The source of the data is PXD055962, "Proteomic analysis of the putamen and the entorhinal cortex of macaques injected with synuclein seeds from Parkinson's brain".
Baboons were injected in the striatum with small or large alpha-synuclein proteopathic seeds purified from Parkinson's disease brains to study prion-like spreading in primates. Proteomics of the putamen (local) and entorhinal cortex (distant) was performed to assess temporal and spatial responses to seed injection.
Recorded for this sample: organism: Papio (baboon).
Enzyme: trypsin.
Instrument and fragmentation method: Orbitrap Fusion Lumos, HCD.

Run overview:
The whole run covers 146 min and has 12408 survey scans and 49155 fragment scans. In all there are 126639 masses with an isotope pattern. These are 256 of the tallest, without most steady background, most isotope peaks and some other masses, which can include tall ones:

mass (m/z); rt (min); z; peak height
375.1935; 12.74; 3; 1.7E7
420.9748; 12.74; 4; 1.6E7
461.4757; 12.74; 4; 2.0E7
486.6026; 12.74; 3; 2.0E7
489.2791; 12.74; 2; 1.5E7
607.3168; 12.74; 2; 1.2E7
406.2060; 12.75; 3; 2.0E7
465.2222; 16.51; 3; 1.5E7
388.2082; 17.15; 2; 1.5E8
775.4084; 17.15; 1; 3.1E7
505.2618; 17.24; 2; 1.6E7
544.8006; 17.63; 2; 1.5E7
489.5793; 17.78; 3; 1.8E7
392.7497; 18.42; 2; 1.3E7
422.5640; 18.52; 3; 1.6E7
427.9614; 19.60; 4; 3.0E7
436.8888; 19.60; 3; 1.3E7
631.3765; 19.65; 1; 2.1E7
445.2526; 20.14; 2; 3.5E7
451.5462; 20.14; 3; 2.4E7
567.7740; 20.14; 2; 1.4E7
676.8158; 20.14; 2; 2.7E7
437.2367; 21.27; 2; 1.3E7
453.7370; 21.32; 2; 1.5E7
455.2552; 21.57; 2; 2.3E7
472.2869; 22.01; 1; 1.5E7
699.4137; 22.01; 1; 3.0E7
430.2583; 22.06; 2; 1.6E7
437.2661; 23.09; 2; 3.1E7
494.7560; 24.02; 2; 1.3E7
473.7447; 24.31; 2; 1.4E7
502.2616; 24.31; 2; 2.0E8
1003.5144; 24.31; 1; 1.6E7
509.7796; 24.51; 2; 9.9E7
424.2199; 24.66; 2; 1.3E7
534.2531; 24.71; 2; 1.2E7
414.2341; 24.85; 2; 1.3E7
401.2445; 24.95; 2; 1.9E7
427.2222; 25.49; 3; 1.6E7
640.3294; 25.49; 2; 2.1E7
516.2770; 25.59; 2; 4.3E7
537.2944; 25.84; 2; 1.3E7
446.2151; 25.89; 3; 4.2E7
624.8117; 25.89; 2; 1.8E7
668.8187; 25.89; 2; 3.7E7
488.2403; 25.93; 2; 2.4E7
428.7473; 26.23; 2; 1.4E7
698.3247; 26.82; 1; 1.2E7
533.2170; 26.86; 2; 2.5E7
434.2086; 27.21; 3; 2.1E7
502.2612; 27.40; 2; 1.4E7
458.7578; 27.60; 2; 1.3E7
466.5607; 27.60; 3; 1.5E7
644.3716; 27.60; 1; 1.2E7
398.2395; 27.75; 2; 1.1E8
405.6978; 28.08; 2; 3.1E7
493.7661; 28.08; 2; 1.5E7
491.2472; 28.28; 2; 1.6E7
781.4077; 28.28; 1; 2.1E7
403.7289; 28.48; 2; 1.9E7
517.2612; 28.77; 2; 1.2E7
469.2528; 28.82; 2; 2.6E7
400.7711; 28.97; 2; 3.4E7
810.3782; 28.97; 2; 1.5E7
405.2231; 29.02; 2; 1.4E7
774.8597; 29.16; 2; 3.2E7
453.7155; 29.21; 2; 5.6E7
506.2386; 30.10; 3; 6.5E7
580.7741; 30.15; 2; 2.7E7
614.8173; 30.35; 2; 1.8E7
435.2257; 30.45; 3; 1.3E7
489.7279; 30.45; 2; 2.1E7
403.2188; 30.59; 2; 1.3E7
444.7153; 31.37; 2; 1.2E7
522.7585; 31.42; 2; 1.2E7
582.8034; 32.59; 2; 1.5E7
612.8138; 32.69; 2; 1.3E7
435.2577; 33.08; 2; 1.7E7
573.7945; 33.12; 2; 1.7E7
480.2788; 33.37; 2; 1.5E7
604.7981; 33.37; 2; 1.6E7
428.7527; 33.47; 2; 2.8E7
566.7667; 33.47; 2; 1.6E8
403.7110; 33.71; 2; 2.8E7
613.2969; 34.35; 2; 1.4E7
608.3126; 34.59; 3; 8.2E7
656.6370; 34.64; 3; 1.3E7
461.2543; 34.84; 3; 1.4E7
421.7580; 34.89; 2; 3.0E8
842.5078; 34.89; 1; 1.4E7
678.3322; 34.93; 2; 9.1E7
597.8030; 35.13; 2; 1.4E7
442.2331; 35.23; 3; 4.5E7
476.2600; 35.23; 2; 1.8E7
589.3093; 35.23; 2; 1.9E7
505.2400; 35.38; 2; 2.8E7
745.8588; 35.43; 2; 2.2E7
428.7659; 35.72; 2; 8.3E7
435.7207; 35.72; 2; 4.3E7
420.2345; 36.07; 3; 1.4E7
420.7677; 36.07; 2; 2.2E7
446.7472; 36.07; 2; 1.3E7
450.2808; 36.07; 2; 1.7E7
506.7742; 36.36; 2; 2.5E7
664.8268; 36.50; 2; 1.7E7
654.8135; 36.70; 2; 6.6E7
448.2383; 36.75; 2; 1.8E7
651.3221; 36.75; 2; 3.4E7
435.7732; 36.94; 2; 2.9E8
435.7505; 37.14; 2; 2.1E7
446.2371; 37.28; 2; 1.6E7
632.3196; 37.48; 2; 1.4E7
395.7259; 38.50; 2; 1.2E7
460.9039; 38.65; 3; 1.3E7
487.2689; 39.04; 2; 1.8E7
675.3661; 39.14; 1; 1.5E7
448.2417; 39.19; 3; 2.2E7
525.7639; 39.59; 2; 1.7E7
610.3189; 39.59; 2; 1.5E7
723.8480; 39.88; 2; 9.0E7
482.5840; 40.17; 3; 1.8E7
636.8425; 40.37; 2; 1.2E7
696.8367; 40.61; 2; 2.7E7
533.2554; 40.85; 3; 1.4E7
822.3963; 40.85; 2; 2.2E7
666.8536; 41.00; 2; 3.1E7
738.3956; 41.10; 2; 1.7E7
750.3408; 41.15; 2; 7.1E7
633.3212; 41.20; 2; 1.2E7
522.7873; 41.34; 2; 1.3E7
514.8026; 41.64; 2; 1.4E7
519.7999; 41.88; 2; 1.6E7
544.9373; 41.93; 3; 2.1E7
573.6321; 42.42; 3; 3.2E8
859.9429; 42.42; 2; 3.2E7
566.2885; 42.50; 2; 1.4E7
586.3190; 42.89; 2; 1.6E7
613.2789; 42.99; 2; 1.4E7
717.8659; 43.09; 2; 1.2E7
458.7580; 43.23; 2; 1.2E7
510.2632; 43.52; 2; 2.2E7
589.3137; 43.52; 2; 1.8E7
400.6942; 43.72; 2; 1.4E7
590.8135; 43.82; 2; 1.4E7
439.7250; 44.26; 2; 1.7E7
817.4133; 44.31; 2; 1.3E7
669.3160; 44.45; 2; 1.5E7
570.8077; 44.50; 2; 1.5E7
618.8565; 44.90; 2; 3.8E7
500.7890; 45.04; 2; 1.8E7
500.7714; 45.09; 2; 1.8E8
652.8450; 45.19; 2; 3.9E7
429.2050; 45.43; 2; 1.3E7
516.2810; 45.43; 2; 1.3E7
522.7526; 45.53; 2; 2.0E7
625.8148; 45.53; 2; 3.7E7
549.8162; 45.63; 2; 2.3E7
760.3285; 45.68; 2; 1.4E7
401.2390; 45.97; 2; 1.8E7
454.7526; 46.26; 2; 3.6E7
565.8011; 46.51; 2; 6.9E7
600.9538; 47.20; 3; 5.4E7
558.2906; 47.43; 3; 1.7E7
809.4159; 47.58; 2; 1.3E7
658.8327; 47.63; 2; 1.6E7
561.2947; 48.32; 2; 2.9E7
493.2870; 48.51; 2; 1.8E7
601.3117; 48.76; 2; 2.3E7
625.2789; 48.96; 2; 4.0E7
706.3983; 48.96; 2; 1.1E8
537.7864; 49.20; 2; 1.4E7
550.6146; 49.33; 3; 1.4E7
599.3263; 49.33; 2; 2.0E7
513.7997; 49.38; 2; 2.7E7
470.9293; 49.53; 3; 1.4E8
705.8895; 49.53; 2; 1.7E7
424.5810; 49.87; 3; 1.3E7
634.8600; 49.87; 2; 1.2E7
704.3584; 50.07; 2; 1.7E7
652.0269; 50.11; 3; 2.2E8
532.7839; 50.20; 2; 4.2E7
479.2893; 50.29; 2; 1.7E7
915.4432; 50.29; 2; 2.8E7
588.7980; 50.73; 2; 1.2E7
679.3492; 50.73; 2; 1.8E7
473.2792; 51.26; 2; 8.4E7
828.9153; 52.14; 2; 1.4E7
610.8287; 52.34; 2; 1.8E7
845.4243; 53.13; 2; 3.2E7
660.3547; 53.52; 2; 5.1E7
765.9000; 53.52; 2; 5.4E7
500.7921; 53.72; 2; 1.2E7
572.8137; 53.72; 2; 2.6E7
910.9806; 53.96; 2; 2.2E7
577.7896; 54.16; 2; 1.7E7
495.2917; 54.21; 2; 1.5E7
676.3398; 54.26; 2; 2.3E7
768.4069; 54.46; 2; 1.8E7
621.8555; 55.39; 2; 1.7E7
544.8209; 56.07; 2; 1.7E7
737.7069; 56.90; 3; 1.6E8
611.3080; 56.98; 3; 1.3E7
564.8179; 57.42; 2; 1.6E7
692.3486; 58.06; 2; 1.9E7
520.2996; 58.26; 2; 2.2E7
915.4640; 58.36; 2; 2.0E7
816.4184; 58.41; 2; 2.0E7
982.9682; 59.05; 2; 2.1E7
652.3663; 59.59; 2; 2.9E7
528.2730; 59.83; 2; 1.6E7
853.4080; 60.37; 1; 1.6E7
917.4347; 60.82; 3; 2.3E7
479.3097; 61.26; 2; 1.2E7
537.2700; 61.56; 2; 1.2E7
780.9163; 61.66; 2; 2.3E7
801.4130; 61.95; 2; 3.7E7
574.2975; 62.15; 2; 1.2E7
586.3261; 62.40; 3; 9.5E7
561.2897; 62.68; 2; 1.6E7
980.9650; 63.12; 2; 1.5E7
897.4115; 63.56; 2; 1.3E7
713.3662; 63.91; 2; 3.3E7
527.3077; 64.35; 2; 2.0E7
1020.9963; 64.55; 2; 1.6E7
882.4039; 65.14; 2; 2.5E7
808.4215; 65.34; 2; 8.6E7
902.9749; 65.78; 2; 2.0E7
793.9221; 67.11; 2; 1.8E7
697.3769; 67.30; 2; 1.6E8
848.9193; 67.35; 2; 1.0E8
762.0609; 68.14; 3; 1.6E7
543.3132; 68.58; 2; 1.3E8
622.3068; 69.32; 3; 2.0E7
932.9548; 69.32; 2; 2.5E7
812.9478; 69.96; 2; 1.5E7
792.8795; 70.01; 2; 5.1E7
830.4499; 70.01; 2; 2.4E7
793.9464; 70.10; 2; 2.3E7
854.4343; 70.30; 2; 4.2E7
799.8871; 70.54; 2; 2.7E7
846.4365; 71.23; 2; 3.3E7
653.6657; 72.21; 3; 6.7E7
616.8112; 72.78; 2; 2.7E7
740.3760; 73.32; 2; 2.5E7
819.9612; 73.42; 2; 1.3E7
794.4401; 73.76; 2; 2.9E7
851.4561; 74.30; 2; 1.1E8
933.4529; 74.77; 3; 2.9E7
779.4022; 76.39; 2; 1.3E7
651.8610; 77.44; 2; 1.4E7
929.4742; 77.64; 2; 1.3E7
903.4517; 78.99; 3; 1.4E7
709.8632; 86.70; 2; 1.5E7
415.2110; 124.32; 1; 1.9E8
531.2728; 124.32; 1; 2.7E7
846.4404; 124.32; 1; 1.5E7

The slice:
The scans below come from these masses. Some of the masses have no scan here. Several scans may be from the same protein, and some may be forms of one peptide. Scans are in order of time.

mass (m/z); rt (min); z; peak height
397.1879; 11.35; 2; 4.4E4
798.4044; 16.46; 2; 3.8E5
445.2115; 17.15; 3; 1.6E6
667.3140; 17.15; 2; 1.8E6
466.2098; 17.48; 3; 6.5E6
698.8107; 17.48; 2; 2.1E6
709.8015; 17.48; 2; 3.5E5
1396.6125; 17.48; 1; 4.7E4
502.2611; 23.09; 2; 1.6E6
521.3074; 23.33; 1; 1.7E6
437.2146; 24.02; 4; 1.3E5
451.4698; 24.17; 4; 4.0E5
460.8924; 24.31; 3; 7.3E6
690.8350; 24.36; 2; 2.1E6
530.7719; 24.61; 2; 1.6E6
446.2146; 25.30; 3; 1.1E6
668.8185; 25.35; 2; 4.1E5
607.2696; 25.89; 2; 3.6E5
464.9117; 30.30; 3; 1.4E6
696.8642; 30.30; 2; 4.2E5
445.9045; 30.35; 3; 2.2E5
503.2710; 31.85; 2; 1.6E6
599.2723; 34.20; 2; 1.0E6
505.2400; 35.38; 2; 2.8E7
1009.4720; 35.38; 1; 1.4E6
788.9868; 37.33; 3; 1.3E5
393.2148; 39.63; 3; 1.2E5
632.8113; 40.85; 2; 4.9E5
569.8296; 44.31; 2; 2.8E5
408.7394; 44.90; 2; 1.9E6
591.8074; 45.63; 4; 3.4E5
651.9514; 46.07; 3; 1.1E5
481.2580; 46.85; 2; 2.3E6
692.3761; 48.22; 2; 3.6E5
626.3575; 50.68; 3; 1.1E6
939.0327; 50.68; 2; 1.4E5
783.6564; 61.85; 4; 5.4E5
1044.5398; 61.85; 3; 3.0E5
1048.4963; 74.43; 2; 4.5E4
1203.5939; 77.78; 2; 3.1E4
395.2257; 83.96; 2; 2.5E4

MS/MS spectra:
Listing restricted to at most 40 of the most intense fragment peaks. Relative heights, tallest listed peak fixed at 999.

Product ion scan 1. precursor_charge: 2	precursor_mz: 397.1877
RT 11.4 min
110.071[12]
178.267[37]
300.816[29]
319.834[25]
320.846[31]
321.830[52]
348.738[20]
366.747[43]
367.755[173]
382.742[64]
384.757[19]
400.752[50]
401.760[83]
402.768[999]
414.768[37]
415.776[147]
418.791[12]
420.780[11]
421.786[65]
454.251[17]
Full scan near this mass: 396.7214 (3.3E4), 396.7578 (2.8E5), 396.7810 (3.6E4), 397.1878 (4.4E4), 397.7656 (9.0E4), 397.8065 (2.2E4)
Proposed peptide: DSHHAAR - 60%; none of these - 40%
Source protein: Myelin basic protein (MBP, A0A8I5NVH2, Papio anubis), if the peptide is right
Identified fragments: 454.251 is y4; 110.071 is imm(H)

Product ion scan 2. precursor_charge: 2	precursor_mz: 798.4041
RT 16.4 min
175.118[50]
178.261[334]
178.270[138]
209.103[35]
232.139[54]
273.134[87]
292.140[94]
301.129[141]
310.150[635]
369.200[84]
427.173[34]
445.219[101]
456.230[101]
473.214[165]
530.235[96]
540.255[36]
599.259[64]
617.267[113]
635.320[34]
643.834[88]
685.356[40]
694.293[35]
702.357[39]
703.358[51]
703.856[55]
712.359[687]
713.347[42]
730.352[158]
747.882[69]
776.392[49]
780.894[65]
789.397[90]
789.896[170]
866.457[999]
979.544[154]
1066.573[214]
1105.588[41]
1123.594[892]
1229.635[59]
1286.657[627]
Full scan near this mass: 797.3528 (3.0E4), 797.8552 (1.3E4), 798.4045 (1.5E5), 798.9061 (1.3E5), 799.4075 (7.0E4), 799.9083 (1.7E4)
Proposed peptide: TAHYGSLPQK[+57.0215]SHGR - 70%; none of these - 30%
Source protein: Myelin basic protein (MBP, A0A8I5NVH2, Papio anubis), if the peptide is right
Identified fragments: 866.457 is y7; 1123.594 is y10; 712.359 is y12^2+; 310.150 is b3; 1286.657 is y11; 1066.573 is y9; 789.896 is prec-17^2+; 473.214 is b4; 730.352 is b7; 979.544 is y8; 301.129 is int(HY); 617.267 is b6; 445.219 is a4; 456.230 is y4; 530.235 is b5; 292.140 is b3-18; 789.397 is prec-18^2+; 643.834 is y11^2+; 273.134 is int(HY-28); 369.200 is y3; 747.882 is y13^2+; 599.259 is b6-18; 703.856 is y12-17^2+; 232.139 is y2; 703.358 is y12-18^2+; 175.118 is y1; 1105.588 is y10-18; 702.357 is a7; 209.103 is int(AH); 635.320 is y11-17^2+

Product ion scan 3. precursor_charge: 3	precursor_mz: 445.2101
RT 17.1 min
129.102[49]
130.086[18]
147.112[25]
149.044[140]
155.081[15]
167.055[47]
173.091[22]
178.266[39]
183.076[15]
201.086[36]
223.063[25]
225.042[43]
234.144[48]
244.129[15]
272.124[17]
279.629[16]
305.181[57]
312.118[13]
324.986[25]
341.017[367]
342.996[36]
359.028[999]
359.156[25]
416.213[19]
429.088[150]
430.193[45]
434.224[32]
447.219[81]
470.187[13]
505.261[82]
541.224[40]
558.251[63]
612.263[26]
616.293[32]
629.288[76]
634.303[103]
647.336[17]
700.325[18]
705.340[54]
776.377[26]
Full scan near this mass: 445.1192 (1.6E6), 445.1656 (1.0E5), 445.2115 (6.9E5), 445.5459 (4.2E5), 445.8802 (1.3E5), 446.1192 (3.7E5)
Proposed peptide: KDDAQAAEAEASK - 99%
Source protein: Neuromodulin (GAP43, A0A8I5N5I7, Papio anubis)
Identified fragments: 634.303 is y6; 505.261 is y5; 629.288 is b6; 558.251 is b5; 305.181 is y3; 705.340 is y7; 129.102 is y1-18; 234.144 is y2; 430.193 is b4; 541.224 is b5-17; 434.224 is y4; 616.293 is y6-18; 612.263 is b6-17; 776.377 is y8; 147.112 is y1; 359.156 is b3; 416.213 is y4-18; 130.086 is y1-17; 700.325 is b7; 272.124 is int(AAE); 279.629 is b5^2+; 244.129 is b2

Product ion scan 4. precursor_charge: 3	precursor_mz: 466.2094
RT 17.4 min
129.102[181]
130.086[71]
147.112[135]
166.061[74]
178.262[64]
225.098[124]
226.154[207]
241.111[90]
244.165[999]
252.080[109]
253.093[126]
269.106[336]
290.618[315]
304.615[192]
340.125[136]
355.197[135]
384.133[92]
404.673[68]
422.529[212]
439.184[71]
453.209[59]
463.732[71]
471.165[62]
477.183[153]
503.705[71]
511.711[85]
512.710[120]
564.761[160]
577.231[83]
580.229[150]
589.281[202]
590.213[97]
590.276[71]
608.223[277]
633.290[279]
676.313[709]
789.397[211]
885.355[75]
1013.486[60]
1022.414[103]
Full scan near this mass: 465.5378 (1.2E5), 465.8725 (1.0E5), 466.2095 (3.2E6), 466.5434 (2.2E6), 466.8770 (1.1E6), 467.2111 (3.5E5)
Proposed peptide: MHDSHLSSEEPK - 99%
Source protein: Amino acid transporter (SLC1A2, A0A2I3LZQ5, Papio anubis)
Identified fragments: 244.165 is y2; 676.313 is y6; 269.106 is b2; 633.290 is y11^2+; 608.223 is b5; 422.529 is y11^3+; 789.397 is y7; 226.154 is y2-18; 589.281 is y5; 304.615 is b5^2+; 129.102 is y1-18; 564.761 is y10^2+; 477.183 is int(HDSH); 580.229 is a5; 340.125 is int(HDS); 147.112 is y1; 355.197 is y3-18; 253.093 is int(HD); 225.098 is int(SH); 512.710 is b9^2+; 590.213 is b5-18; 384.133 is b3; 241.111 is a2; 577.231 is b10^2+; 463.732 is y8^2+; 130.086 is y1-17; 439.184 is b8-18^2+; 503.705 is b9-18^2+; 404.673 is b7^2+; 471.165 is b4; 1013.486 is y9; 453.209 is int(DSHL)

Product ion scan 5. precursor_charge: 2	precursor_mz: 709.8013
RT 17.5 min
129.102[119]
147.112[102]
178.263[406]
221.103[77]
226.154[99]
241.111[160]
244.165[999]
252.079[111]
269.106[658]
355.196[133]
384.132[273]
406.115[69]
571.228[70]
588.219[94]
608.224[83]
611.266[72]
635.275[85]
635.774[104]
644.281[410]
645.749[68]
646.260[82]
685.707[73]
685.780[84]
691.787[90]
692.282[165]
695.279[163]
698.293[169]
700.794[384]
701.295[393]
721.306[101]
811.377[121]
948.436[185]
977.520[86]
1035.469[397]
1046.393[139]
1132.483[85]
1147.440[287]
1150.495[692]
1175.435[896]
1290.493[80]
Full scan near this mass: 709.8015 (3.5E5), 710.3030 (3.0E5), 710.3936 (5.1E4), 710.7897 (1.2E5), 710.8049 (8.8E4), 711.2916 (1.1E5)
Compared with scan 4, the neutral mass is about 21.98 Da heavier. The peaks in common include that scan's b2, b3, b5, y1 and y2. Shifted by that mass, divided by the ion's charge: scan 4's b10^2+ to 588.219, y5 to 611.266, y6 to 698.293, y7 to 811.377, y9 to 1035.469.
Proposed peptide: MHDSHLSSEEPK with a sodium ion in place of a proton (+21.982 Da); the site is not settled - 90%
Source protein: Amino acid transporter (SLC1A2, A0A2I3LZQ5, Papio anubis)
Identified fragments: 244.165 is y2; 1175.435 is b10; 1150.495 is y10; 269.106 is b2; 644.281 is y11^2+; 1035.469 is y9; 701.295 is prec-18^2+ M+1; 700.794 is prec-18^2+; 1147.440 is a10; 384.132 is b3; 948.436 is y8; 698.293 is y6; 241.111 is a2; 1046.393 is b9; 355.196 is y3-18; 811.377 is y7; 129.102 is y1-18; 635.774 is y11-18^2+ M+1; 147.112 is y1; 721.306 is b6; 226.154 is y2-18; 588.219 is b10^2+; 1132.483 is y10-18; 635.275 is y11-18^2+; 608.224 is b5; 611.266 is y5

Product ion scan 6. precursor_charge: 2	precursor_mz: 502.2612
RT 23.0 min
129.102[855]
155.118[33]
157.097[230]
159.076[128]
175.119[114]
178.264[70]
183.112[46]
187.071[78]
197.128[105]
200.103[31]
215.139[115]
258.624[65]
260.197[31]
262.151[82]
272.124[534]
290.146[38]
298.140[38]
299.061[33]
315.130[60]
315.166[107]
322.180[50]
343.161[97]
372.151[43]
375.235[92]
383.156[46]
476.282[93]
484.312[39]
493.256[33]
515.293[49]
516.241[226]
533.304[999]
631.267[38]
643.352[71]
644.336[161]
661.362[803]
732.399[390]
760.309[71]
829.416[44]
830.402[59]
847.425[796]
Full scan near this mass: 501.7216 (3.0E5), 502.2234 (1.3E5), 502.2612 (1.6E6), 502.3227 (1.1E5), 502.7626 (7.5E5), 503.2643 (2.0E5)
Proposed peptide: GVDAQGTLSR - 99%
Source protein: Myelin basic protein (MBP, A0A8I5NVH2, Papio anubis)
Identified fragments: 533.304 is y5; 129.102 is a2; 661.362 is y6; 847.425 is y8; 272.124 is b3; 732.399 is y7; 157.097 is b2; 644.336 is y6-17; 159.076 is int(GT); 215.139 is int(TL); 175.119 is y1; 315.166 is a4; 197.128 is int(TL-18); 343.161 is b4; 476.282 is y4; 375.235 is y3; 262.151 is y2; 187.071 is int(DA); 643.352 is y6-18; 315.130 is int(DAQ); 830.402 is y8-17; 322.180 is y6-18^2+; 515.293 is y5-18; 372.151 is int(DAQG); 493.256 is prec-18^2+; 200.103 is int(AQ)

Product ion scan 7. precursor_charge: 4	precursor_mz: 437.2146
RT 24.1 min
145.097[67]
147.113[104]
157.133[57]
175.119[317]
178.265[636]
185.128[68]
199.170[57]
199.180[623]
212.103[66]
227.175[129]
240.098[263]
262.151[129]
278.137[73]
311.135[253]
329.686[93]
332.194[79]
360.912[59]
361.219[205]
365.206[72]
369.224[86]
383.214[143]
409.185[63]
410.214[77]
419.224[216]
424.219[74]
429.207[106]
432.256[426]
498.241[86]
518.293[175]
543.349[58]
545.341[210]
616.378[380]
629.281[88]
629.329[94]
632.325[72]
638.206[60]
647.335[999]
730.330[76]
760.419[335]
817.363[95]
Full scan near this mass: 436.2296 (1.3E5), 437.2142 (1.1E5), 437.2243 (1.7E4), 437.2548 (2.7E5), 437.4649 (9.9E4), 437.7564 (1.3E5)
Proposed peptide: HGSKYLATASTMDHAR - 90%
Source protein: Myelin basic protein (MBP, A0A8I5NVH2, Papio anubis)
Identified fragments: 175.119 is y1; 383.214 is y3; 817.363 is y7; 629.281 is y5; 498.241 is y4; 410.214 is b4; 730.330 is y6; 278.137 is b5-18^2+; 365.206 is y3-18; 409.185 is y7^2+
Looks chimeric with: IIEVSGQK [z=2] - 147.113 is y1; 227.175 is b2; 332.194 is y3; 419.224 is y4; 518.293 is y5; 647.335 is y6; 760.419 is y7

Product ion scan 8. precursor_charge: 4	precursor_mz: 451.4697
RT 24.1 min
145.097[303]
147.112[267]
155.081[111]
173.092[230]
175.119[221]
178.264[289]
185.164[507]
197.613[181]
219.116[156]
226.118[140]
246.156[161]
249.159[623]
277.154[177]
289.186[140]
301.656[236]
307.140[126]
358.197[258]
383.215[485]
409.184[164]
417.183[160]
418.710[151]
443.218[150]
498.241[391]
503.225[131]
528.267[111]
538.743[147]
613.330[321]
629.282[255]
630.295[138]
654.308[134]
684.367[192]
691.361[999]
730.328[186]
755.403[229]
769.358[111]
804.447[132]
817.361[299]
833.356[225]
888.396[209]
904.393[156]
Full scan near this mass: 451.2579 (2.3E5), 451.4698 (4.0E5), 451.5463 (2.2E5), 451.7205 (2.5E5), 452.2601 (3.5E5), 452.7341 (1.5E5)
Proposed peptide: [+57.0215]-HGSKYLATASTMDHAR - 25%; HGSK[+57.0215]YLATASTMDHAR - 25%; H[+57.0215]GSKYLATASTMDHAR - 20%; none of these - 30%
Too few site-determining ions to place the modification firmly.
Source protein: Myelin basic protein (MBP, A0A8I5NVH2, Papio anubis), if the peptide is right
Identified fragments (first sequence): 383.215 is y3; 498.241 is y4; 817.361 is y7; 629.282 is y5; 175.119 is y1; 888.396 is y8; 730.328 is y6; 409.184 is y7^2+; 246.156 is y2; 630.295 is b5; 307.140 is b5-17^2+; 528.267 is b10-18^2+

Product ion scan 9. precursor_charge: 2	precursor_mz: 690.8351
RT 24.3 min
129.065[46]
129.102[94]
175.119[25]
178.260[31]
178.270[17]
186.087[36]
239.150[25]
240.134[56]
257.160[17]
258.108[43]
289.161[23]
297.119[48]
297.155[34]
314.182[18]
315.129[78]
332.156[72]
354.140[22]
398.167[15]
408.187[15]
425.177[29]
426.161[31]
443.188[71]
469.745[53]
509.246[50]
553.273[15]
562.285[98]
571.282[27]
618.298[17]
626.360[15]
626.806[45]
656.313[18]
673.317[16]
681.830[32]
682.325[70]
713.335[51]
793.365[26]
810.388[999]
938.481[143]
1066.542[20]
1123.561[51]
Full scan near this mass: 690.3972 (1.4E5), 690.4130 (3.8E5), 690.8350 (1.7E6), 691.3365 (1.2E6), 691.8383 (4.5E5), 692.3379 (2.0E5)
Proposed peptide: GAEGQKPGFGYGGR - 99%
Source protein: Myelin basic protein (MBP, A0A8I5NVH2, Papio anubis)
Identified fragments: 810.388 is y8; 938.481 is y9; 562.285 is y11^2+; 315.129 is b4; 443.188 is b5; 682.325 is prec-17^2+; 469.745 is y9^2+; 713.335 is y7; 1123.561 is y11; 509.246 is y5; 297.119 is b4-18; 129.065 is b2; 626.806 is y12^2+; 258.108 is b3; 186.087 is int(GQ); 681.830 is prec-18^2+; 426.161 is b5-17; 425.177 is b5-18; 571.282 is b6; 793.365 is y8-17; 175.119 is y1; 289.161 is y3; 1066.542 is y10; 656.313 is y6; 314.182 is int(GQK); 257.160 is int(QK); 618.298 is y12-17^2+; 553.273 is b6-18

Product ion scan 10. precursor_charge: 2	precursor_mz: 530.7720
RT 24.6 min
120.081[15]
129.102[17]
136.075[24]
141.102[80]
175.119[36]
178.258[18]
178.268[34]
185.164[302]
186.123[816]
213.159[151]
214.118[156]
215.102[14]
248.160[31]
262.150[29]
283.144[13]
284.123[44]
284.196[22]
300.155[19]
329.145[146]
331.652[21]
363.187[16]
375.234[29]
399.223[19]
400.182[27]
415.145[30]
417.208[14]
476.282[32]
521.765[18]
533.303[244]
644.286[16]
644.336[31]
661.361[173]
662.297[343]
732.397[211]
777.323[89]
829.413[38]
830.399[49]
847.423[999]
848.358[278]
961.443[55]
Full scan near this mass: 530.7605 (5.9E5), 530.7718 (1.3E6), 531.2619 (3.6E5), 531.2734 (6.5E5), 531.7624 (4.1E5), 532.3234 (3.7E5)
Against scan 6, this peptide measures about 57.02 Da heavier. Shared peaks include that scan's y1, y2, y3, y4, y5, y6, y7 and y8. Moved by the same mass: scan 6's b2 to 214.118, b3 to 329.145, b4 to 400.182.
Proposed peptide: [+57.0215]-GVDAQGTLSR - 65%; none of these - 35%
Source protein: Myelin basic protein (MBP, A0A8I5NVH2, Papio anubis), if the peptide is right
Identified fragments: 847.423 is y8; 186.123 is a2; 533.303 is y5; 732.397 is y7; 661.361 is y6; 214.118 is b2; 329.145 is b3; 830.399 is y8-17; 829.413 is y8-18; 175.119 is y1; 476.282 is y4; 644.336 is y6-17; 375.234 is y3; 262.150 is y2; 400.182 is b4; 521.765 is prec-18^2+; 215.102 is int(VD)

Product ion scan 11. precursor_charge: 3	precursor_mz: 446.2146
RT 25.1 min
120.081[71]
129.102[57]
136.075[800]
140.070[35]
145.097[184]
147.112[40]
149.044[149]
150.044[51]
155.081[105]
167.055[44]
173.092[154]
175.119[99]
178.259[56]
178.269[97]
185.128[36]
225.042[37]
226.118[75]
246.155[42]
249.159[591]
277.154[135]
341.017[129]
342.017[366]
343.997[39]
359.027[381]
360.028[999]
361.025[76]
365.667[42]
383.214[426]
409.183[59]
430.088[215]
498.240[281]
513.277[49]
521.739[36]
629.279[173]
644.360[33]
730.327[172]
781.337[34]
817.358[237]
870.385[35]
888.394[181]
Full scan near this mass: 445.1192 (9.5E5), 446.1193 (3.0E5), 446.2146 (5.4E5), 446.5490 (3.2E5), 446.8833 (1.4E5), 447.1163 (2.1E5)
Compared with scan 7, this peptide measures about 409.21 Da lighter. The peaks in common include scan 7's y1, y3, y4, y5, y6, y7 and y7^2+.
Proposed peptide: YLATASTMDHAR - 99%
Source protein: Myelin basic protein (MBP, A0A8I5NVH2, Papio anubis)
Identified fragments: 136.075 is imm(Y); 249.159 is a2; 383.214 is y3; 498.240 is y4; 817.358 is y7; 145.097 is int(AT-28); 888.394 is y8; 629.279 is y5; 730.327 is y6; 173.092 is int(AT); 277.154 is b2; 155.081 is int(AT-18); 175.119 is y1; 409.183 is y7^2+; 246.155 is y2; 365.667 is y6^2+; 521.739 is y10-18^2+; 185.128 is int(LA); 870.385 is y8-18

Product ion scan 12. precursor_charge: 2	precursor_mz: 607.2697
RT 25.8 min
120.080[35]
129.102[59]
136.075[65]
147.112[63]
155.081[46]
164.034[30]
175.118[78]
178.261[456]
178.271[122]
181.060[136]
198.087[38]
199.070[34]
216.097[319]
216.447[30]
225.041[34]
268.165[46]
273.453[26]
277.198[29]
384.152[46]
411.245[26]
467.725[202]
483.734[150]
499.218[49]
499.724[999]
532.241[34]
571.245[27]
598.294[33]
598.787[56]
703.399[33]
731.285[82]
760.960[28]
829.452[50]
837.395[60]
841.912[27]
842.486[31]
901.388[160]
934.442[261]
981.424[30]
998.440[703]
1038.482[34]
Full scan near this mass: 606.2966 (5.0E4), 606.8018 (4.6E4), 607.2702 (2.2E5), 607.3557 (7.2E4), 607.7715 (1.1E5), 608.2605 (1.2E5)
Proposed peptide: SQPGLC[+57.0215]NM[+15.9949]YK - 99%
Source protein: Myelin basic protein (MBP, A0A8I5NVH2, Papio anubis)
Identified fragments: 499.724 is y8^2+; 998.440 is y8; 216.097 is b2; 934.442 is y8-64; 467.725 is y8-64^2+; 901.388 is y7; 731.285 is y5; 136.075 is imm(Y); 147.112 is y1; 837.395 is y7-64; 129.102 is y1-18; 155.081 is int(PG); 268.165 is int(PGL); 198.087 is b2-18; 199.070 is b2-17

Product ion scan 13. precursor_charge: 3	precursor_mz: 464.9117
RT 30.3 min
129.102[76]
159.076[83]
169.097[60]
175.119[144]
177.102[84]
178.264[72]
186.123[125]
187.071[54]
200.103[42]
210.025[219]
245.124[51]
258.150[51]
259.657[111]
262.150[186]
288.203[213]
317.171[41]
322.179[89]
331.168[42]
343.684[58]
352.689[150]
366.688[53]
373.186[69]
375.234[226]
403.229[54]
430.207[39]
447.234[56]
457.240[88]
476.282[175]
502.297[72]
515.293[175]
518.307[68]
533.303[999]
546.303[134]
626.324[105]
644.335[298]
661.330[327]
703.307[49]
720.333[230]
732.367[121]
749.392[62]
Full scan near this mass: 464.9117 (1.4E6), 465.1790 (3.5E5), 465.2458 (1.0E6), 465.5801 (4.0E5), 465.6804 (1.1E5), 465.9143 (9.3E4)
Proposed peptide: [+57.0215]-GFKGVDAQGTLSR - 45%; GFK[+57.0215]GVDAQGTLSR - 25%; none of these - 30%
Too few site-determining ions to place the modification firmly.
Source protein: Myelin basic protein (MBP, A0A8I5NVH2, Papio anubis), if the peptide is right
Identified fragments (first sequence): 533.303 is y5; 661.330 is b6; 644.335 is y6-17; 375.234 is y3; 262.150 is y2; 476.282 is y4; 515.293 is y5-18; 175.119 is y1; 546.303 is b5; 186.123 is int(KG); 732.367 is b7; 322.179 is y6-18^2+; 159.076 is int(GT); 373.186 is b3-17; 518.307 is a5; 447.234 is b4; 187.071 is int(DA); 366.688 is b7^2+; 245.124 is y2-17; 258.150 is y5-18^2+; 331.168 is b6^2+; 200.103 is int(AQ); 430.207 is b4-17

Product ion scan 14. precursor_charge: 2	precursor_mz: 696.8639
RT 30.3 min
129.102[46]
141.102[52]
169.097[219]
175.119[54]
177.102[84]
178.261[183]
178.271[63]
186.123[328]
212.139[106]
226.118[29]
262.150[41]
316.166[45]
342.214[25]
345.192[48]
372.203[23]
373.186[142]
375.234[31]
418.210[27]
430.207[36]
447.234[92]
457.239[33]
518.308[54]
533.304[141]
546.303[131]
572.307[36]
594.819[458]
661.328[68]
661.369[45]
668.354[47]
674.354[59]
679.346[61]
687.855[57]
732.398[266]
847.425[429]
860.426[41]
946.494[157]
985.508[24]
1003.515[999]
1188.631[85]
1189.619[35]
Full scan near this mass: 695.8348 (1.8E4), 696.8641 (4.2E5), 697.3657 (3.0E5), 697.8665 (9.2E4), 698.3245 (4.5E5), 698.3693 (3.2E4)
Relative to scan 6, the neutral mass is about 389.21 Da heavier. The peaks in common include that scan's y1, y2, y3, y5, y7 and y8. Shifted by that mass: that scan's b2 to 546.303 (b5 here), b3 to 661.328 (b6 here).
Proposed peptide: GFK[+57.0215]GVDAQGTLSR - 90%
Source protein: Myelin basic protein (MBP, A0A8I5NVH2, Papio anubis)
Identified fragments: 1003.515 is y10; 594.819 is y11^2+; 847.425 is y8; 732.398 is y7; 946.494 is y9; 373.186 is b3-17; 533.304 is y5; 546.303 is b5; 447.234 is b4; 1188.631 is y11; 177.102 is a2; 661.328 is b6; 687.855 is prec-18^2+; 175.119 is y1; 518.308 is a5; 668.354 is y12^2+; 262.150 is y2; 860.426 is b8; 430.207 is b4-17; 457.239 is int(K[+57.0215]GVD); 375.234 is y3; 342.214 is int(K[+57.0215]GV); 985.508 is y10-18; 372.203 is b3-18

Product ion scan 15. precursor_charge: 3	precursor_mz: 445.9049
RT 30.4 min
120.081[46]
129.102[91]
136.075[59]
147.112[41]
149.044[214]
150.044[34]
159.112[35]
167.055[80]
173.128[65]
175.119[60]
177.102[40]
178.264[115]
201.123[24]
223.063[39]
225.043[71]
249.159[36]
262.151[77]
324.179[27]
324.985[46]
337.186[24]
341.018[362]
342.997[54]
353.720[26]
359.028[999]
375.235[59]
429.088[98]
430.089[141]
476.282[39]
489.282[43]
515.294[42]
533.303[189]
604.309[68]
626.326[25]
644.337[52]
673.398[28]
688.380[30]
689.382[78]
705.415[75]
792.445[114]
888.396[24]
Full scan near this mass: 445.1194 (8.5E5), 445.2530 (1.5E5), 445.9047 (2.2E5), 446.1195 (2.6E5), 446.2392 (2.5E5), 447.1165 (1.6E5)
Against scan 14, the neutral mass is about 57.02 Da lighter. The peaks in common include that scan's y1, y2, y3 and y5. Shifted by that mass: scan 14's b5 to 489.282, b6 to 604.309.
Proposed peptide: GFKGVDAQGTLSR - 99%
Source protein: Myelin basic protein (MBP, A0A8I5NVH2, Papio anubis)
Identified fragments: 533.303 is y5; 262.151 is y2; 604.309 is b6; 175.119 is y1; 375.235 is y3; 644.337 is y6-17; 120.081 is imm(F); 489.282 is b5; 515.294 is y5-18; 177.102 is a2; 476.282 is y4

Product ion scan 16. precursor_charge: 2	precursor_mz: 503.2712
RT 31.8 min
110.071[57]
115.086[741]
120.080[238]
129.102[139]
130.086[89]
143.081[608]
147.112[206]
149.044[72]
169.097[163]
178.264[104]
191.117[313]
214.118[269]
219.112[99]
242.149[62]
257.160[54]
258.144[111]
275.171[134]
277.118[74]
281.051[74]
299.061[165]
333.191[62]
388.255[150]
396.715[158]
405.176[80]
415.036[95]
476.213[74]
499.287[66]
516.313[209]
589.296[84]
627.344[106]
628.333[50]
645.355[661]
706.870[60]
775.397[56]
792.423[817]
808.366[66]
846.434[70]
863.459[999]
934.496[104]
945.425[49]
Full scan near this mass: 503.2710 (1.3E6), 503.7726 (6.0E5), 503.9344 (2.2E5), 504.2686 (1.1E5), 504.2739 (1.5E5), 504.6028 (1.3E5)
Proposed peptide: AAAFEQLQK - 99%
Source protein: Mitochondrial import receptor subunit TOM70 (A0A096MTQ6, Papio anubis)
Identified fragments: 863.459 is y7; 792.423 is y6; 115.086 is a2; 645.355 is y5; 143.081 is b2; 191.117 is int(AF-28); 214.118 is b3; 120.080 is imm(F); 516.313 is y4; 147.112 is y1; 396.715 is y6^2+; 388.255 is y3; 129.102 is y1-18; 275.171 is y2; 258.144 is y2-17; 627.344 is y5-18; 934.496 is y8; 219.112 is int(AF); 130.086 is y1-17; 405.176 is int(FEQ); 476.213 is int(AFEQ); 277.118 is int(FE); 846.434 is y7-17; 499.287 is y4-17; 242.149 is int(QL); 775.397 is y6-17; 257.160 is y2-18; 628.333 is y5-17

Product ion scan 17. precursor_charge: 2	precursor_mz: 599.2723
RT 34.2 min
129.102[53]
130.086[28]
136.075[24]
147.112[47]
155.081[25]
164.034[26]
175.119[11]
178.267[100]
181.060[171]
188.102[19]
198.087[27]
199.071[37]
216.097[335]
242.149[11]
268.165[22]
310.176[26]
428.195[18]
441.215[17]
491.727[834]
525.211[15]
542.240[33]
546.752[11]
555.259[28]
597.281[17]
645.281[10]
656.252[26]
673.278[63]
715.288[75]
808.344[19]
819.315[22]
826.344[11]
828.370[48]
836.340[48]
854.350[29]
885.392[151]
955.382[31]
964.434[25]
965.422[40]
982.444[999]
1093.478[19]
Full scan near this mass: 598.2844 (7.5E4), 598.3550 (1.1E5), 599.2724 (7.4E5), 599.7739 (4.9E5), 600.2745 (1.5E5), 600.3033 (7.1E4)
Against scan 12, the neutral mass is about 15.99 Da lighter. Shared peaks include that scan's b2 and y1. Moved by the same mass, divided by the ion's charge: that scan's y5 to 715.288, y7 to 885.392, y8 to 982.444, y8^2+ to 491.727.
Proposed peptide: SQPGLC[+57.0215]NMYK - 99%
Source protein: Myelin basic protein (MBP, A0A8I5NVH2, Papio anubis)
Identified fragments: 982.444 is y8; 491.727 is y8^2+; 216.097 is b2; 885.392 is y7; 715.288 is y5; 673.278 is int(PGLC[+57.0215]NM); 129.102 is y1-18; 828.370 is y6; 147.112 is y1; 965.422 is y8-17; 199.071 is b2-17; 542.240 is int(PGLC[+57.0215]N); 555.259 is y4; 130.086 is y1-17; 198.087 is b2-18; 310.176 is y2; 155.081 is int(PG); 136.075 is imm(Y); 268.165 is int(PGL); 1093.478 is y9-17; 188.102 is a2; 428.195 is int(PGLC[+57.0215]); 441.215 is y3

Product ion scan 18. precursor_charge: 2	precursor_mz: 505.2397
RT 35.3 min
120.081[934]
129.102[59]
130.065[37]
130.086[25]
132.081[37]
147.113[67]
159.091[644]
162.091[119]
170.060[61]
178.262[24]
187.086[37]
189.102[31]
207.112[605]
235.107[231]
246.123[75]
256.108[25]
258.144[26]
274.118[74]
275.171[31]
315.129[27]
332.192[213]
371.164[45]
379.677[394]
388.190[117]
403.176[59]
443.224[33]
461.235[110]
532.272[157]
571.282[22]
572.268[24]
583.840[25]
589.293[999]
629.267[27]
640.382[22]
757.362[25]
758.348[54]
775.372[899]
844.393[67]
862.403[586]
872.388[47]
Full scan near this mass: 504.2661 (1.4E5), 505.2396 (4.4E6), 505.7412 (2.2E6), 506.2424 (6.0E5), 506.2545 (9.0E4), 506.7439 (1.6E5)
Proposed peptide: FSWGAEGQK - 99%
Source protein: Myelin basic protein (MBP, A0A8I5NVH2, Papio anubis)
Identified fragments: 589.293 is y6; 120.081 is imm(F); 775.372 is y7; 159.091 is imm(W); 207.112 is a2; 862.403 is y8; 379.677 is y7-17^2+; 235.107 is b2; 332.192 is y3; 532.272 is y5; 388.190 is y7^2+; 461.235 is y4; 246.123 is int(SW-28); 274.118 is int(SW); 147.113 is y1; 844.393 is y8-18; 129.102 is y1-18; 403.176 is b3-18; 758.348 is y7-17; 443.224 is y4-18; 275.171 is y2; 315.129 is int(EGQ); 258.144 is y2-17; 757.362 is y7-18; 256.108 is int(SW-18); 130.086 is y1-17; 572.268 is y6-17; 571.282 is y6-18

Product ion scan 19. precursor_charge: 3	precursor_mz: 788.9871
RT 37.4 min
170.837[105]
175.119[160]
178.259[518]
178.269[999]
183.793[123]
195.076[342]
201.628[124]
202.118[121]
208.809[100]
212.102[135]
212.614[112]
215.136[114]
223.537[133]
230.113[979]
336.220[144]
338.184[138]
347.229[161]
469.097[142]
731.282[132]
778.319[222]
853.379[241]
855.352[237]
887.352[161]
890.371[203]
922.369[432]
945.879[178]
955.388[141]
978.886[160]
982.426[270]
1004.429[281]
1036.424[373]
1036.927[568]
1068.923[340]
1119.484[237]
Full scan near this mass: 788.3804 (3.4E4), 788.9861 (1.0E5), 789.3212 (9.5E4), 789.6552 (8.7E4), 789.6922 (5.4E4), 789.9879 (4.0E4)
Proposed peptide: TQYEAM[+15.9949]ASSNM[+15.9949]HEAEEWYR - 90%
Source protein: Glial fibrillary acidic protein (GFAP, A0A2I3MPF3, Papio anubis)
Identified fragments: 230.113 is b2; 922.369 is y15^2+; 982.426 is y7; 853.379 is y6; 1119.484 is y8; 890.371 is y15-64^2+; 175.119 is y1; 338.184 is y2; 212.102 is b2-18; 202.118 is a2

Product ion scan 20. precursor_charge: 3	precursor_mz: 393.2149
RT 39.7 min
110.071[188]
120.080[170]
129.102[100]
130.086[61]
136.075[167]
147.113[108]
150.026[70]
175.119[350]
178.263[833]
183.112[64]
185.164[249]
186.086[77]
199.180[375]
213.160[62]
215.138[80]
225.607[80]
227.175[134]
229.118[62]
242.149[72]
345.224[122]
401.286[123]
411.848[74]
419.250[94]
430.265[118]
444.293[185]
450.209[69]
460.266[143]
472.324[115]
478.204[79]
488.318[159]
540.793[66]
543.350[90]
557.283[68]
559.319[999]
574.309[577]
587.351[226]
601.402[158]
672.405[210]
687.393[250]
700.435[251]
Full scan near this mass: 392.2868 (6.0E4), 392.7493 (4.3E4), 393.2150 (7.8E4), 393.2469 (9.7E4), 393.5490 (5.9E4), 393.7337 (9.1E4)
Proposed peptide: PGEGHLDALLR - 99%
Source protein: Aminopeptidase (NPEPPS, A0A2I3LFH5, Papio anubis)
Identified fragments: 175.119 is y1; 700.435 is y6; 587.351 is y5; 110.071 is imm(H); 401.286 is y3; 472.324 is y4; 419.250 is y7^2+; 478.204 is b5; 450.209 is a5; 540.793 is y10^2+

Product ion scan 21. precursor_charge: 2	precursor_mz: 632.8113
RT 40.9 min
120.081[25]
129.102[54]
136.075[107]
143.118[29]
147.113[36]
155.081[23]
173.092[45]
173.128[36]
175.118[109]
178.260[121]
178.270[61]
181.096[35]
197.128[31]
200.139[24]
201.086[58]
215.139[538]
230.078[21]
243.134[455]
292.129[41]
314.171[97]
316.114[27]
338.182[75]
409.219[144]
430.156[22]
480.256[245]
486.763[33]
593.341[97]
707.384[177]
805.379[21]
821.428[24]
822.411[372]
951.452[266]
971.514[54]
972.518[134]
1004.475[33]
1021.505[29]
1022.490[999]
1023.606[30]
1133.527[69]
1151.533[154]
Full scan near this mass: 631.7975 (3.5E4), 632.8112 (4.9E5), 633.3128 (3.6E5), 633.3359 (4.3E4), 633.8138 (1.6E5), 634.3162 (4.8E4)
Proposed peptide: LEAEN[+0.9840]NLAAYR - 98%
Source protein: Glial fibrillary acidic protein (GFAP, A0A2I3MPF3, Papio anubis)
Identified fragments: 1022.490 is y9; 215.139 is a2; 243.134 is b2; 822.411 is y7; 951.452 is y8; 480.256 is y4; 707.384 is y6; 1151.533 is y10; 409.219 is y3; 175.118 is y1; 136.075 is imm(Y); 593.341 is y5; 314.171 is b3; 338.182 is y2; 1133.527 is y10-18; 201.086 is int(EA); 173.092 is int(EA-28); 1004.475 is y9-18; 316.114 is int(AEN[+0.9840]); 430.156 is int(AEN[+0.9840]N); 805.379 is y7-17; 230.078 is int(N[+0.9840]N)

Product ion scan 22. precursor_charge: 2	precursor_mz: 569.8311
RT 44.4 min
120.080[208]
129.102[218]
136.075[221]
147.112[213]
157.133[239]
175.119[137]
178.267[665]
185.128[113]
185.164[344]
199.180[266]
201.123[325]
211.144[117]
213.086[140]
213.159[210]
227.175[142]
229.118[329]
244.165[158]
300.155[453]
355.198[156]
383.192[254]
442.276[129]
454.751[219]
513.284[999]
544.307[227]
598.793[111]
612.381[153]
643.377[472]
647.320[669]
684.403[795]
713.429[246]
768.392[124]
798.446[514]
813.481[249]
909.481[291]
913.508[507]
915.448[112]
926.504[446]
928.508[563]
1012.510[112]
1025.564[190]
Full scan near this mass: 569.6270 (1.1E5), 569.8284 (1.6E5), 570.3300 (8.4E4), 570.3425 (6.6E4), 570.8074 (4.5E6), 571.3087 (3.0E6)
Proposed peptide: IPDGIVSVNPK - 90%
Source protein: Calsyntenin-1 (CLSTN1, A0A096MSE3, Papio anubis)
Identified fragments: 513.284 is y10^2+; 928.508 is y9; 643.377 is y6; 383.192 is b4; 813.481 is y8; 544.307 is y5; 129.102 is y1-18; 147.112 is y1; 1025.564 is y10; 244.165 is y2; 355.198 is a4; 211.144 is b2

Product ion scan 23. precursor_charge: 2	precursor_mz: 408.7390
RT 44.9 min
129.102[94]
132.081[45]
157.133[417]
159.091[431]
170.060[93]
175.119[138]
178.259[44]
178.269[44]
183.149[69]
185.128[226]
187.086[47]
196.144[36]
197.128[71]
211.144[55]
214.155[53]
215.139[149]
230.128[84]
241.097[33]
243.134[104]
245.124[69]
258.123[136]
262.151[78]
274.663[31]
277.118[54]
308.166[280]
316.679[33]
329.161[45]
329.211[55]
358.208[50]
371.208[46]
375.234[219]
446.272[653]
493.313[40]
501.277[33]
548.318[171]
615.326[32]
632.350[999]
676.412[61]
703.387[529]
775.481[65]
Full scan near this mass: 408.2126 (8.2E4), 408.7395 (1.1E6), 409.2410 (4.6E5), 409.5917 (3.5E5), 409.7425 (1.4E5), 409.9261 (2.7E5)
Proposed peptide: IAWALSR - 99%
Source protein: Lactoylglutathione lyase (GLO1, A0A096NHX0, Papio anubis)
Identified fragments: 632.350 is y5; 446.272 is y4; 703.387 is y6; 159.091 is imm(W); 157.133 is a2; 308.166 is y5-17^2+; 185.128 is b2; 375.234 is y3; 175.119 is y1; 258.123 is int(AW); 230.128 is int(AW-28); 262.151 is y2; 245.124 is y2-17; 358.208 is y3-17; 371.208 is b3; 329.161 is int(AWA); 316.679 is y5^2+; 615.326 is y5-17

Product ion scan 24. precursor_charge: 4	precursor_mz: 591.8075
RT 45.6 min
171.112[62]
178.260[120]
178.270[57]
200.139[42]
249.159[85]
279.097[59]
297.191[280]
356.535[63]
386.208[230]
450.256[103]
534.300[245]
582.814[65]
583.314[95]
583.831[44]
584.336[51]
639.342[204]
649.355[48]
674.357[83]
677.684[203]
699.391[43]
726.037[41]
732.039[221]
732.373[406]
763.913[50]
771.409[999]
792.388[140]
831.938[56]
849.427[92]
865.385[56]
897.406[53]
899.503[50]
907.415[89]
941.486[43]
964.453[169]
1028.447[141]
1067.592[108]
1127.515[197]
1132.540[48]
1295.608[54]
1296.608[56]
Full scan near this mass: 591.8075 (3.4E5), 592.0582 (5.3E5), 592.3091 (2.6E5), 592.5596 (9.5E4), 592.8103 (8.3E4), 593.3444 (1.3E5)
Proposed peptide: GLYDGPVHEVMVPAKPGSGVQAR - 90%
Source protein: Dihydropyrimidinase-related protein 4 (DPYSL4, A0A096NSV5, Papio anubis)
Identified fragments: 771.409 is y8; 732.373 is y21^3+ M+1; 297.191 is int(PAK); 534.300 is y11^2+; 386.208 is y8^2+; 732.039 is y21^3+; 639.342 is y19^3+; 677.684 is y20^3+; 1067.592 is y11; 450.256 is y9^2+; 674.357 is y7; 356.535 is y11^3+; 171.112 is b2; 279.097 is int(YD); 831.938 is y16^2+; 584.336 is y12^2+ M+1; 899.503 is y9; 649.355 is y13^2+; 583.831 is y12^2+; 200.139 is int(AK)

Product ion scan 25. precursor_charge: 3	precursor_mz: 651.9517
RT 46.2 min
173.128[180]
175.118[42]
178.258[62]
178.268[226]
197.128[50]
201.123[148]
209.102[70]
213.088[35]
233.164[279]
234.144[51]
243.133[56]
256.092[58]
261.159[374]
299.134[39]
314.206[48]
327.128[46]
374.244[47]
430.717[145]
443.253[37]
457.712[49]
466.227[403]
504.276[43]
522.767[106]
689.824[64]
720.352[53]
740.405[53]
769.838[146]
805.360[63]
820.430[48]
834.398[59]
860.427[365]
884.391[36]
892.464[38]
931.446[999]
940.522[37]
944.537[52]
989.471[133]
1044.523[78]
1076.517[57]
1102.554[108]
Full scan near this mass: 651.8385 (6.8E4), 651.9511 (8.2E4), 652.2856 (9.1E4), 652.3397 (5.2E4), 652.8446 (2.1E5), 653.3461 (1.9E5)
Proposed peptide: ADSAAC[+57.0215]C[+57.0215]DYSLHVDITR - 90%
Source protein: Dihydropyrimidinase-related protein 4 (DPYSL4, A0A096NSV5, Papio anubis)
Identified fragments: 769.838 is y12^2+; 689.824 is y11^2+; 805.360 is y13^2+; 256.092 is b3-18; 740.405 is y6; 327.128 is b4-18; 504.276 is y4; 175.118 is y1; 940.522 is y8; 884.391 is y15^2+
Looks chimeric with: FLIPNASQAESK [z=2] - 234.144 is y2; 261.159 is b2; 374.244 is b3; 720.352 is y7; 834.398 is y8; 931.446 is y9; 1044.523 is y10

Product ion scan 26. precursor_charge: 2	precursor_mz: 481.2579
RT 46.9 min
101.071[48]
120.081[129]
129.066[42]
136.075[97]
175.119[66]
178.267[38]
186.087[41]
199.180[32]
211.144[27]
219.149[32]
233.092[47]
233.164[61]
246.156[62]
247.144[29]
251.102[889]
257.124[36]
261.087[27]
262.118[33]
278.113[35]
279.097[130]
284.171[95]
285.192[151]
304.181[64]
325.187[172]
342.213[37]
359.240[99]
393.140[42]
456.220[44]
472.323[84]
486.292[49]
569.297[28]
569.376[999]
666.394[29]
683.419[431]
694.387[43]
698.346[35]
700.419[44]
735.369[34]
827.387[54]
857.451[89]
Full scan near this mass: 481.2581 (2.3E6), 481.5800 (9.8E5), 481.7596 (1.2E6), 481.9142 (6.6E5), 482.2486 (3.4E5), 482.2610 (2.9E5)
Proposed peptide: DYNPLLAR - 99%
Source protein: Microtubule-associated protein RP/EB family member 1 (MAPRE3, A0A8I5N549, Papio anubis)
Identified fragments: 569.376 is y5; 251.102 is a2; 683.419 is y6; 325.187 is int(NPL); 285.192 is y5^2+; 279.097 is b2; 359.240 is y3; 136.075 is imm(Y); 472.323 is y4; 175.119 is y1; 246.156 is y2; 393.140 is b3; 342.213 is y6^2+; 698.346 is b6-18; 278.113 is int(YN); 666.394 is y6-17; 261.087 is b2-18; 211.144 is int(PL)

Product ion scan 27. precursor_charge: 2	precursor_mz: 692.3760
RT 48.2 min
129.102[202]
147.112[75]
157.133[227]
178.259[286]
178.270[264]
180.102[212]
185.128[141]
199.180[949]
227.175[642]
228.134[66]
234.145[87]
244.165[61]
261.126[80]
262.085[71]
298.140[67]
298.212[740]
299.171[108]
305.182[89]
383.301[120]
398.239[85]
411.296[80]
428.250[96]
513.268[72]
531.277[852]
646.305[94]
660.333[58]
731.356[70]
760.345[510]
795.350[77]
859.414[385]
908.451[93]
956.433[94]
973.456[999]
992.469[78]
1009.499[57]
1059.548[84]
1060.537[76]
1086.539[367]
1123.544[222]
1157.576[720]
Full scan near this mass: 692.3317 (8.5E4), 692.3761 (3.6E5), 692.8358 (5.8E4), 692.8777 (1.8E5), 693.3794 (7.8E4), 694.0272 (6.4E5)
Proposed peptide: LIAINVNDPEASK - 99%
Source protein: inorganic diphosphatase (PPA2, A0A096MN84, Papio anubis)
Identified fragments: 973.456 is y9; 199.180 is a2; 531.277 is y5; 298.212 is b3; 1157.576 is y11; 227.175 is b2; 760.345 is y7; 859.414 is y8; 1086.539 is y10; 157.133 is int(IA-28); 129.102 is y1-18; 185.128 is int(IA); 383.301 is a4; 299.171 is int(AIN); 646.305 is y6; 956.433 is y9-17; 305.182 is y3; 234.145 is y2; 398.239 is int(AINV); 411.296 is b4; 147.112 is y1; 513.268 is y5-18; 298.140 is int(PEA); 228.134 is int(IN)
Looks chimeric with: IM[+15.9949]NTFSVM[+15.9949]PSPK [z=2] - 244.165 is y2; 261.126 is b2; 428.250 is y4; 908.451 is y8; 1009.499 is y9; 1123.544 is y10

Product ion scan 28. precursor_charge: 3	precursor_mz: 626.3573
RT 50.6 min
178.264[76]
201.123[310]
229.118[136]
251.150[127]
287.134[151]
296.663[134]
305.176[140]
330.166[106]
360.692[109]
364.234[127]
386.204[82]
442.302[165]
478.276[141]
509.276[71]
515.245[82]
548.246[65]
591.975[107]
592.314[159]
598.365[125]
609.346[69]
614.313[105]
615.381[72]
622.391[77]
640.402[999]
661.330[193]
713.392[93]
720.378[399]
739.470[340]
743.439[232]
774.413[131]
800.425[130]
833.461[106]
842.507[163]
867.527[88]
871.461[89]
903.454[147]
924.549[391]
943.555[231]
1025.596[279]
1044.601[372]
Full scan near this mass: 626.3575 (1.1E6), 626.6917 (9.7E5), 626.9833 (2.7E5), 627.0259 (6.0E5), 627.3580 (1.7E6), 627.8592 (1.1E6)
Proposed peptide: HLINNQLTTVQQNLIK - 99%
Source protein: ATP synthase subunit a (ATP6, K9MVJ5, Papio anubis)
Identified fragments: 720.378 is b6; 1044.601 is y9; 743.439 is y6; 943.555 is y8; 842.507 is y7; 592.314 is b5; 478.276 is b4; 296.663 is b5^2+; 800.425 is b14-18^2+; 364.234 is b3; 251.150 is b2; 360.692 is b6^2+; 833.461 is b7; 615.381 is y5; 509.276 is b9-18^2+

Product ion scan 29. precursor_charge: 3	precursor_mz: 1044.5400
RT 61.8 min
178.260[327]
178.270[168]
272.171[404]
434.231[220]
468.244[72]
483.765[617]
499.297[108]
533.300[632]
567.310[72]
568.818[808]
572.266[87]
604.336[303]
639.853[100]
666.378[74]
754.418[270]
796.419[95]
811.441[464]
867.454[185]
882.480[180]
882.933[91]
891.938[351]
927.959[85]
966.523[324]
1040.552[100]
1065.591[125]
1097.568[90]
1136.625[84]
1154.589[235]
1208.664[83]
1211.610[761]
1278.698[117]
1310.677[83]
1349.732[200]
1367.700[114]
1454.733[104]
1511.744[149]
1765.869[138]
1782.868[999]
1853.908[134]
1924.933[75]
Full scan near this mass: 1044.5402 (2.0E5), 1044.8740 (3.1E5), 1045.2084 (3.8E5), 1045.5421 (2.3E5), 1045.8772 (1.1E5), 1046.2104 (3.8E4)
Proposed peptide: [+42.0106]-AASKPVEAAVVAAAAPSSGSGVGGGGTAGPGTGGLPR - 99%
Source protein: Mitochondrial import receptor subunit TOM70 (A0A096MTQ6, Papio anubis)
Identified fragments: 1782.868 is y22; 568.818 is b12^2+; 1211.610 is y15; 533.300 is b11^2+; 483.765 is b10^2+; 811.441 is y9; 272.171 is y2; 891.938 is y22^2+; 966.523 is b10; 604.336 is b13^2+; 754.418 is y8; 1154.589 is y14; 434.231 is b9^2+; 1349.732 is b15; 867.454 is b9; 882.480 is y10; 1511.744 is y19; 1853.908 is y23; 1065.591 is b11; 1278.698 is b14; 1367.700 is y17; 499.297 is y5; 1454.733 is y18; 639.853 is b14^2+; 1040.552 is y12; 796.419 is b8; 882.933 is y22-18^2+; 1097.568 is y13; 1136.625 is b12; 1310.677 is y16; 1924.933 is y24; 468.244 is int(PVEAA); 567.310 is int(PVEAAV)

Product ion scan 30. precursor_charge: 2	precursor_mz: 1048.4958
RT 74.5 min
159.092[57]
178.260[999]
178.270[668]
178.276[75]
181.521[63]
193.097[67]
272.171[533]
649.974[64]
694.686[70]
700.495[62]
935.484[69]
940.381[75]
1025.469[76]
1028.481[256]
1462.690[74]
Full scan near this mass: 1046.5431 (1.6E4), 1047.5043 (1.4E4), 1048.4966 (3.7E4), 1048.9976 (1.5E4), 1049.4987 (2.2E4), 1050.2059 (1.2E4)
Proposed peptide: GYIWNYGTLPQTWEDPR - 60%; none of these - 40%
Source protein: inorganic diphosphatase (PPA2, A0A096MN84, Papio anubis), if the peptide is right
Identified fragments: 272.171 is y2; 1028.481 is y8; 1462.690 is y12; 193.097 is a2; 159.092 is imm(W)

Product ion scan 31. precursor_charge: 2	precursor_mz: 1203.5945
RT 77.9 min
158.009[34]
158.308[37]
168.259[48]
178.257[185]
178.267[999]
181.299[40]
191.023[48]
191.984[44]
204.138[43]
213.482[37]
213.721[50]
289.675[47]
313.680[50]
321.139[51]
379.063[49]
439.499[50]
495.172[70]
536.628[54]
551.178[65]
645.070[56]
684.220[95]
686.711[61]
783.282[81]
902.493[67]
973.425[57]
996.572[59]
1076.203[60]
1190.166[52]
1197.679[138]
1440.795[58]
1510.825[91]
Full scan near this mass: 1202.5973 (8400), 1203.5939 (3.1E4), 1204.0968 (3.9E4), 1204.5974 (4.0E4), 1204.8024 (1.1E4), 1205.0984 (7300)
Proposed peptide: [+42.0106]-M[+15.9949]ESYDVIANQPVVIDNGSGVIK - 60%; none of these - 40%
Source protein: Actin related protein 1A (ACTR1A, A0A2I3LT44, Papio anubis), if the peptide is right
Identified fragments: 1197.679 is y12; 684.220 is b5; 1510.825 is y15; 783.282 is b6; 902.493 is y9; 551.178 is b4-18

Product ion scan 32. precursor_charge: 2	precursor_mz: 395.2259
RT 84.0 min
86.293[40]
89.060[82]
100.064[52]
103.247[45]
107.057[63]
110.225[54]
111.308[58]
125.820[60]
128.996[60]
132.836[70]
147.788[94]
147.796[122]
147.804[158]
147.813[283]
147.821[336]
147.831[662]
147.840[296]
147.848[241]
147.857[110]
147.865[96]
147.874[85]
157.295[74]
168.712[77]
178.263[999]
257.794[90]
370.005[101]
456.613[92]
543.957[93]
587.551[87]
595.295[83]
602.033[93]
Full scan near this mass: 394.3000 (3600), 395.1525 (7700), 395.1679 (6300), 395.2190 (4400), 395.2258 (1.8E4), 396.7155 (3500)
Proposed peptide: unknown

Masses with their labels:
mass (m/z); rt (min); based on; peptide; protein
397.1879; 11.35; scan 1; DSHHAAR (uncertain); MBP, if the peptide is right
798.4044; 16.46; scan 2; TAHYGSLPQK[+57.0215]SHGR (uncertain); MBP, if the peptide is right
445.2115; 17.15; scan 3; KDDAQAAEAEASK; GAP43
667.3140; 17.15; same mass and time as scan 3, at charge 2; KDDAQAAEAEASK; GAP43
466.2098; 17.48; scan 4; MHDSHLSSEEPK; SLC1A2
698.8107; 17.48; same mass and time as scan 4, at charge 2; MHDSHLSSEEPK; SLC1A2
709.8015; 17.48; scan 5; MHDSHLSSEEPK with a sodium ion in place of a proton (+21.982 Da) (unlocalised); SLC1A2
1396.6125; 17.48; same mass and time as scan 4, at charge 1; MHDSHLSSEEPK; SLC1A2
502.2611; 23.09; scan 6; GVDAQGTLSR; MBP
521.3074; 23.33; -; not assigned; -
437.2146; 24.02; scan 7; HGSKYLATASTMDHAR; MBP
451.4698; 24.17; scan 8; [+57.0215]-HGSKYLATASTMDHAR (only a guess); MBP, if the peptide is right
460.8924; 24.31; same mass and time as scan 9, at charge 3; GAEGQKPGFGYGGR; MBP
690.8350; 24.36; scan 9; GAEGQKPGFGYGGR; MBP
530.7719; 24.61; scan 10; [+57.0215]-GVDAQGTLSR (uncertain); MBP, if the peptide is right
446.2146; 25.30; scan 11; YLATASTMDHAR; MBP
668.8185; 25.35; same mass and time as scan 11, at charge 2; YLATASTMDHAR; MBP
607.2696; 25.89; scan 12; SQPGLC[+57.0215]NM[+15.9949]YK; MBP
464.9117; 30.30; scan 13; [+57.0215]-GFKGVDAQGTLSR (only a guess); MBP, if the peptide is right
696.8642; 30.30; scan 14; GFK[+57.0215]GVDAQGTLSR; MBP
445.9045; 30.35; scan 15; GFKGVDAQGTLSR; MBP
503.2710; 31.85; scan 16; AAAFEQLQK; Mitochondrial import receptor subunit TOM70 (A0A096MTQ6)
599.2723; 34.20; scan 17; SQPGLC[+57.0215]NMYK; MBP
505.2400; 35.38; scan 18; FSWGAEGQK; MBP
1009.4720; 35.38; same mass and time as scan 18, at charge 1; FSWGAEGQK; MBP
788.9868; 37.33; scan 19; TQYEAM[+15.9949]ASSNM[+15.9949]HEAEEWYR; GFAP
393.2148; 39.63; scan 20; PGEGHLDALLR; NPEPPS
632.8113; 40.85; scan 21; LEAEN[+0.9840]NLAAYR; GFAP
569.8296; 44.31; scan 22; IPDGIVSVNPK; CLSTN1
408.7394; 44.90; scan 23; IAWALSR; GLO1
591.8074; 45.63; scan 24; GLYDGPVHEVMVPAKPGSGVQAR; DPYSL4
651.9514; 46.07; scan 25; ADSAAC[+57.0215]C[+57.0215]DYSLHVDITR; DPYSL4
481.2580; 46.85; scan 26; DYNPLLAR; MAPRE3
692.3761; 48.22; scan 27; LIAINVNDPEASK; PPA2
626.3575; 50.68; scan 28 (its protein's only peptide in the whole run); HLINNQLTTVQQNLIK; ATP6 (rests on one peptide)
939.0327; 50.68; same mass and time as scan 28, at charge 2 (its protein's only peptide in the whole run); HLINNQLTTVQQNLIK; ATP6 (rests on one peptide)
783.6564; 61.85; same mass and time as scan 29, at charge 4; [+42.0106]-AASKPVEAAVVAAAAPSSGSGVGGGGTAGPGTGGLPR; Mitochondrial import receptor subunit TOM70 (A0A096MTQ6)
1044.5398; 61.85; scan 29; [+42.0106]-AASKPVEAAVVAAAAPSSGSGVGGGGTAGPGTGGLPR; Mitochondrial import receptor subunit TOM70 (A0A096MTQ6)
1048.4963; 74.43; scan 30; GYIWNYGTLPQTWEDPR (uncertain); PPA2, if the peptide is right
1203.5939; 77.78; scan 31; [+42.0106]-M[+15.9949]ESYDVIANQPVVIDNGSGVIK (uncertain); ACTR1A, if the peptide is right
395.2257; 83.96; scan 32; not assigned; -

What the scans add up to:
- Scans 6, 7, 9, 11, 12, 14, 15, 17 and 18: 7 peptides of Myelin basic protein (MBP, A0A8I5NVH2, Papio anubis). These scans cover residues 157-172, 222-231, 287-303 and 313-325 of its 343 residues. Scans 1, 2, 8, 10 and 13 may belong here too.
- Scans 16 and 29: 2 peptides of Mitochondrial import receptor subunit TOM70 (A0A096MTQ6, Papio anubis). These scans cover residues 2-38 and 160-168 of its 603 residues.
- Scans 19 and 21: 2 peptides of Glial fibrillary acidic protein (GFAP, A0A2I3MPF3, Papio anubis). These scans cover residues 163-173 and 240-258 of its 472 residues.
- Scans 24 and 25: 2 peptides of Dihydropyrimidinase-related protein 4 (DPYSL4, A0A096NSV5, Papio anubis). These scans cover residues 127-143 and 497-519 of its 572 residues.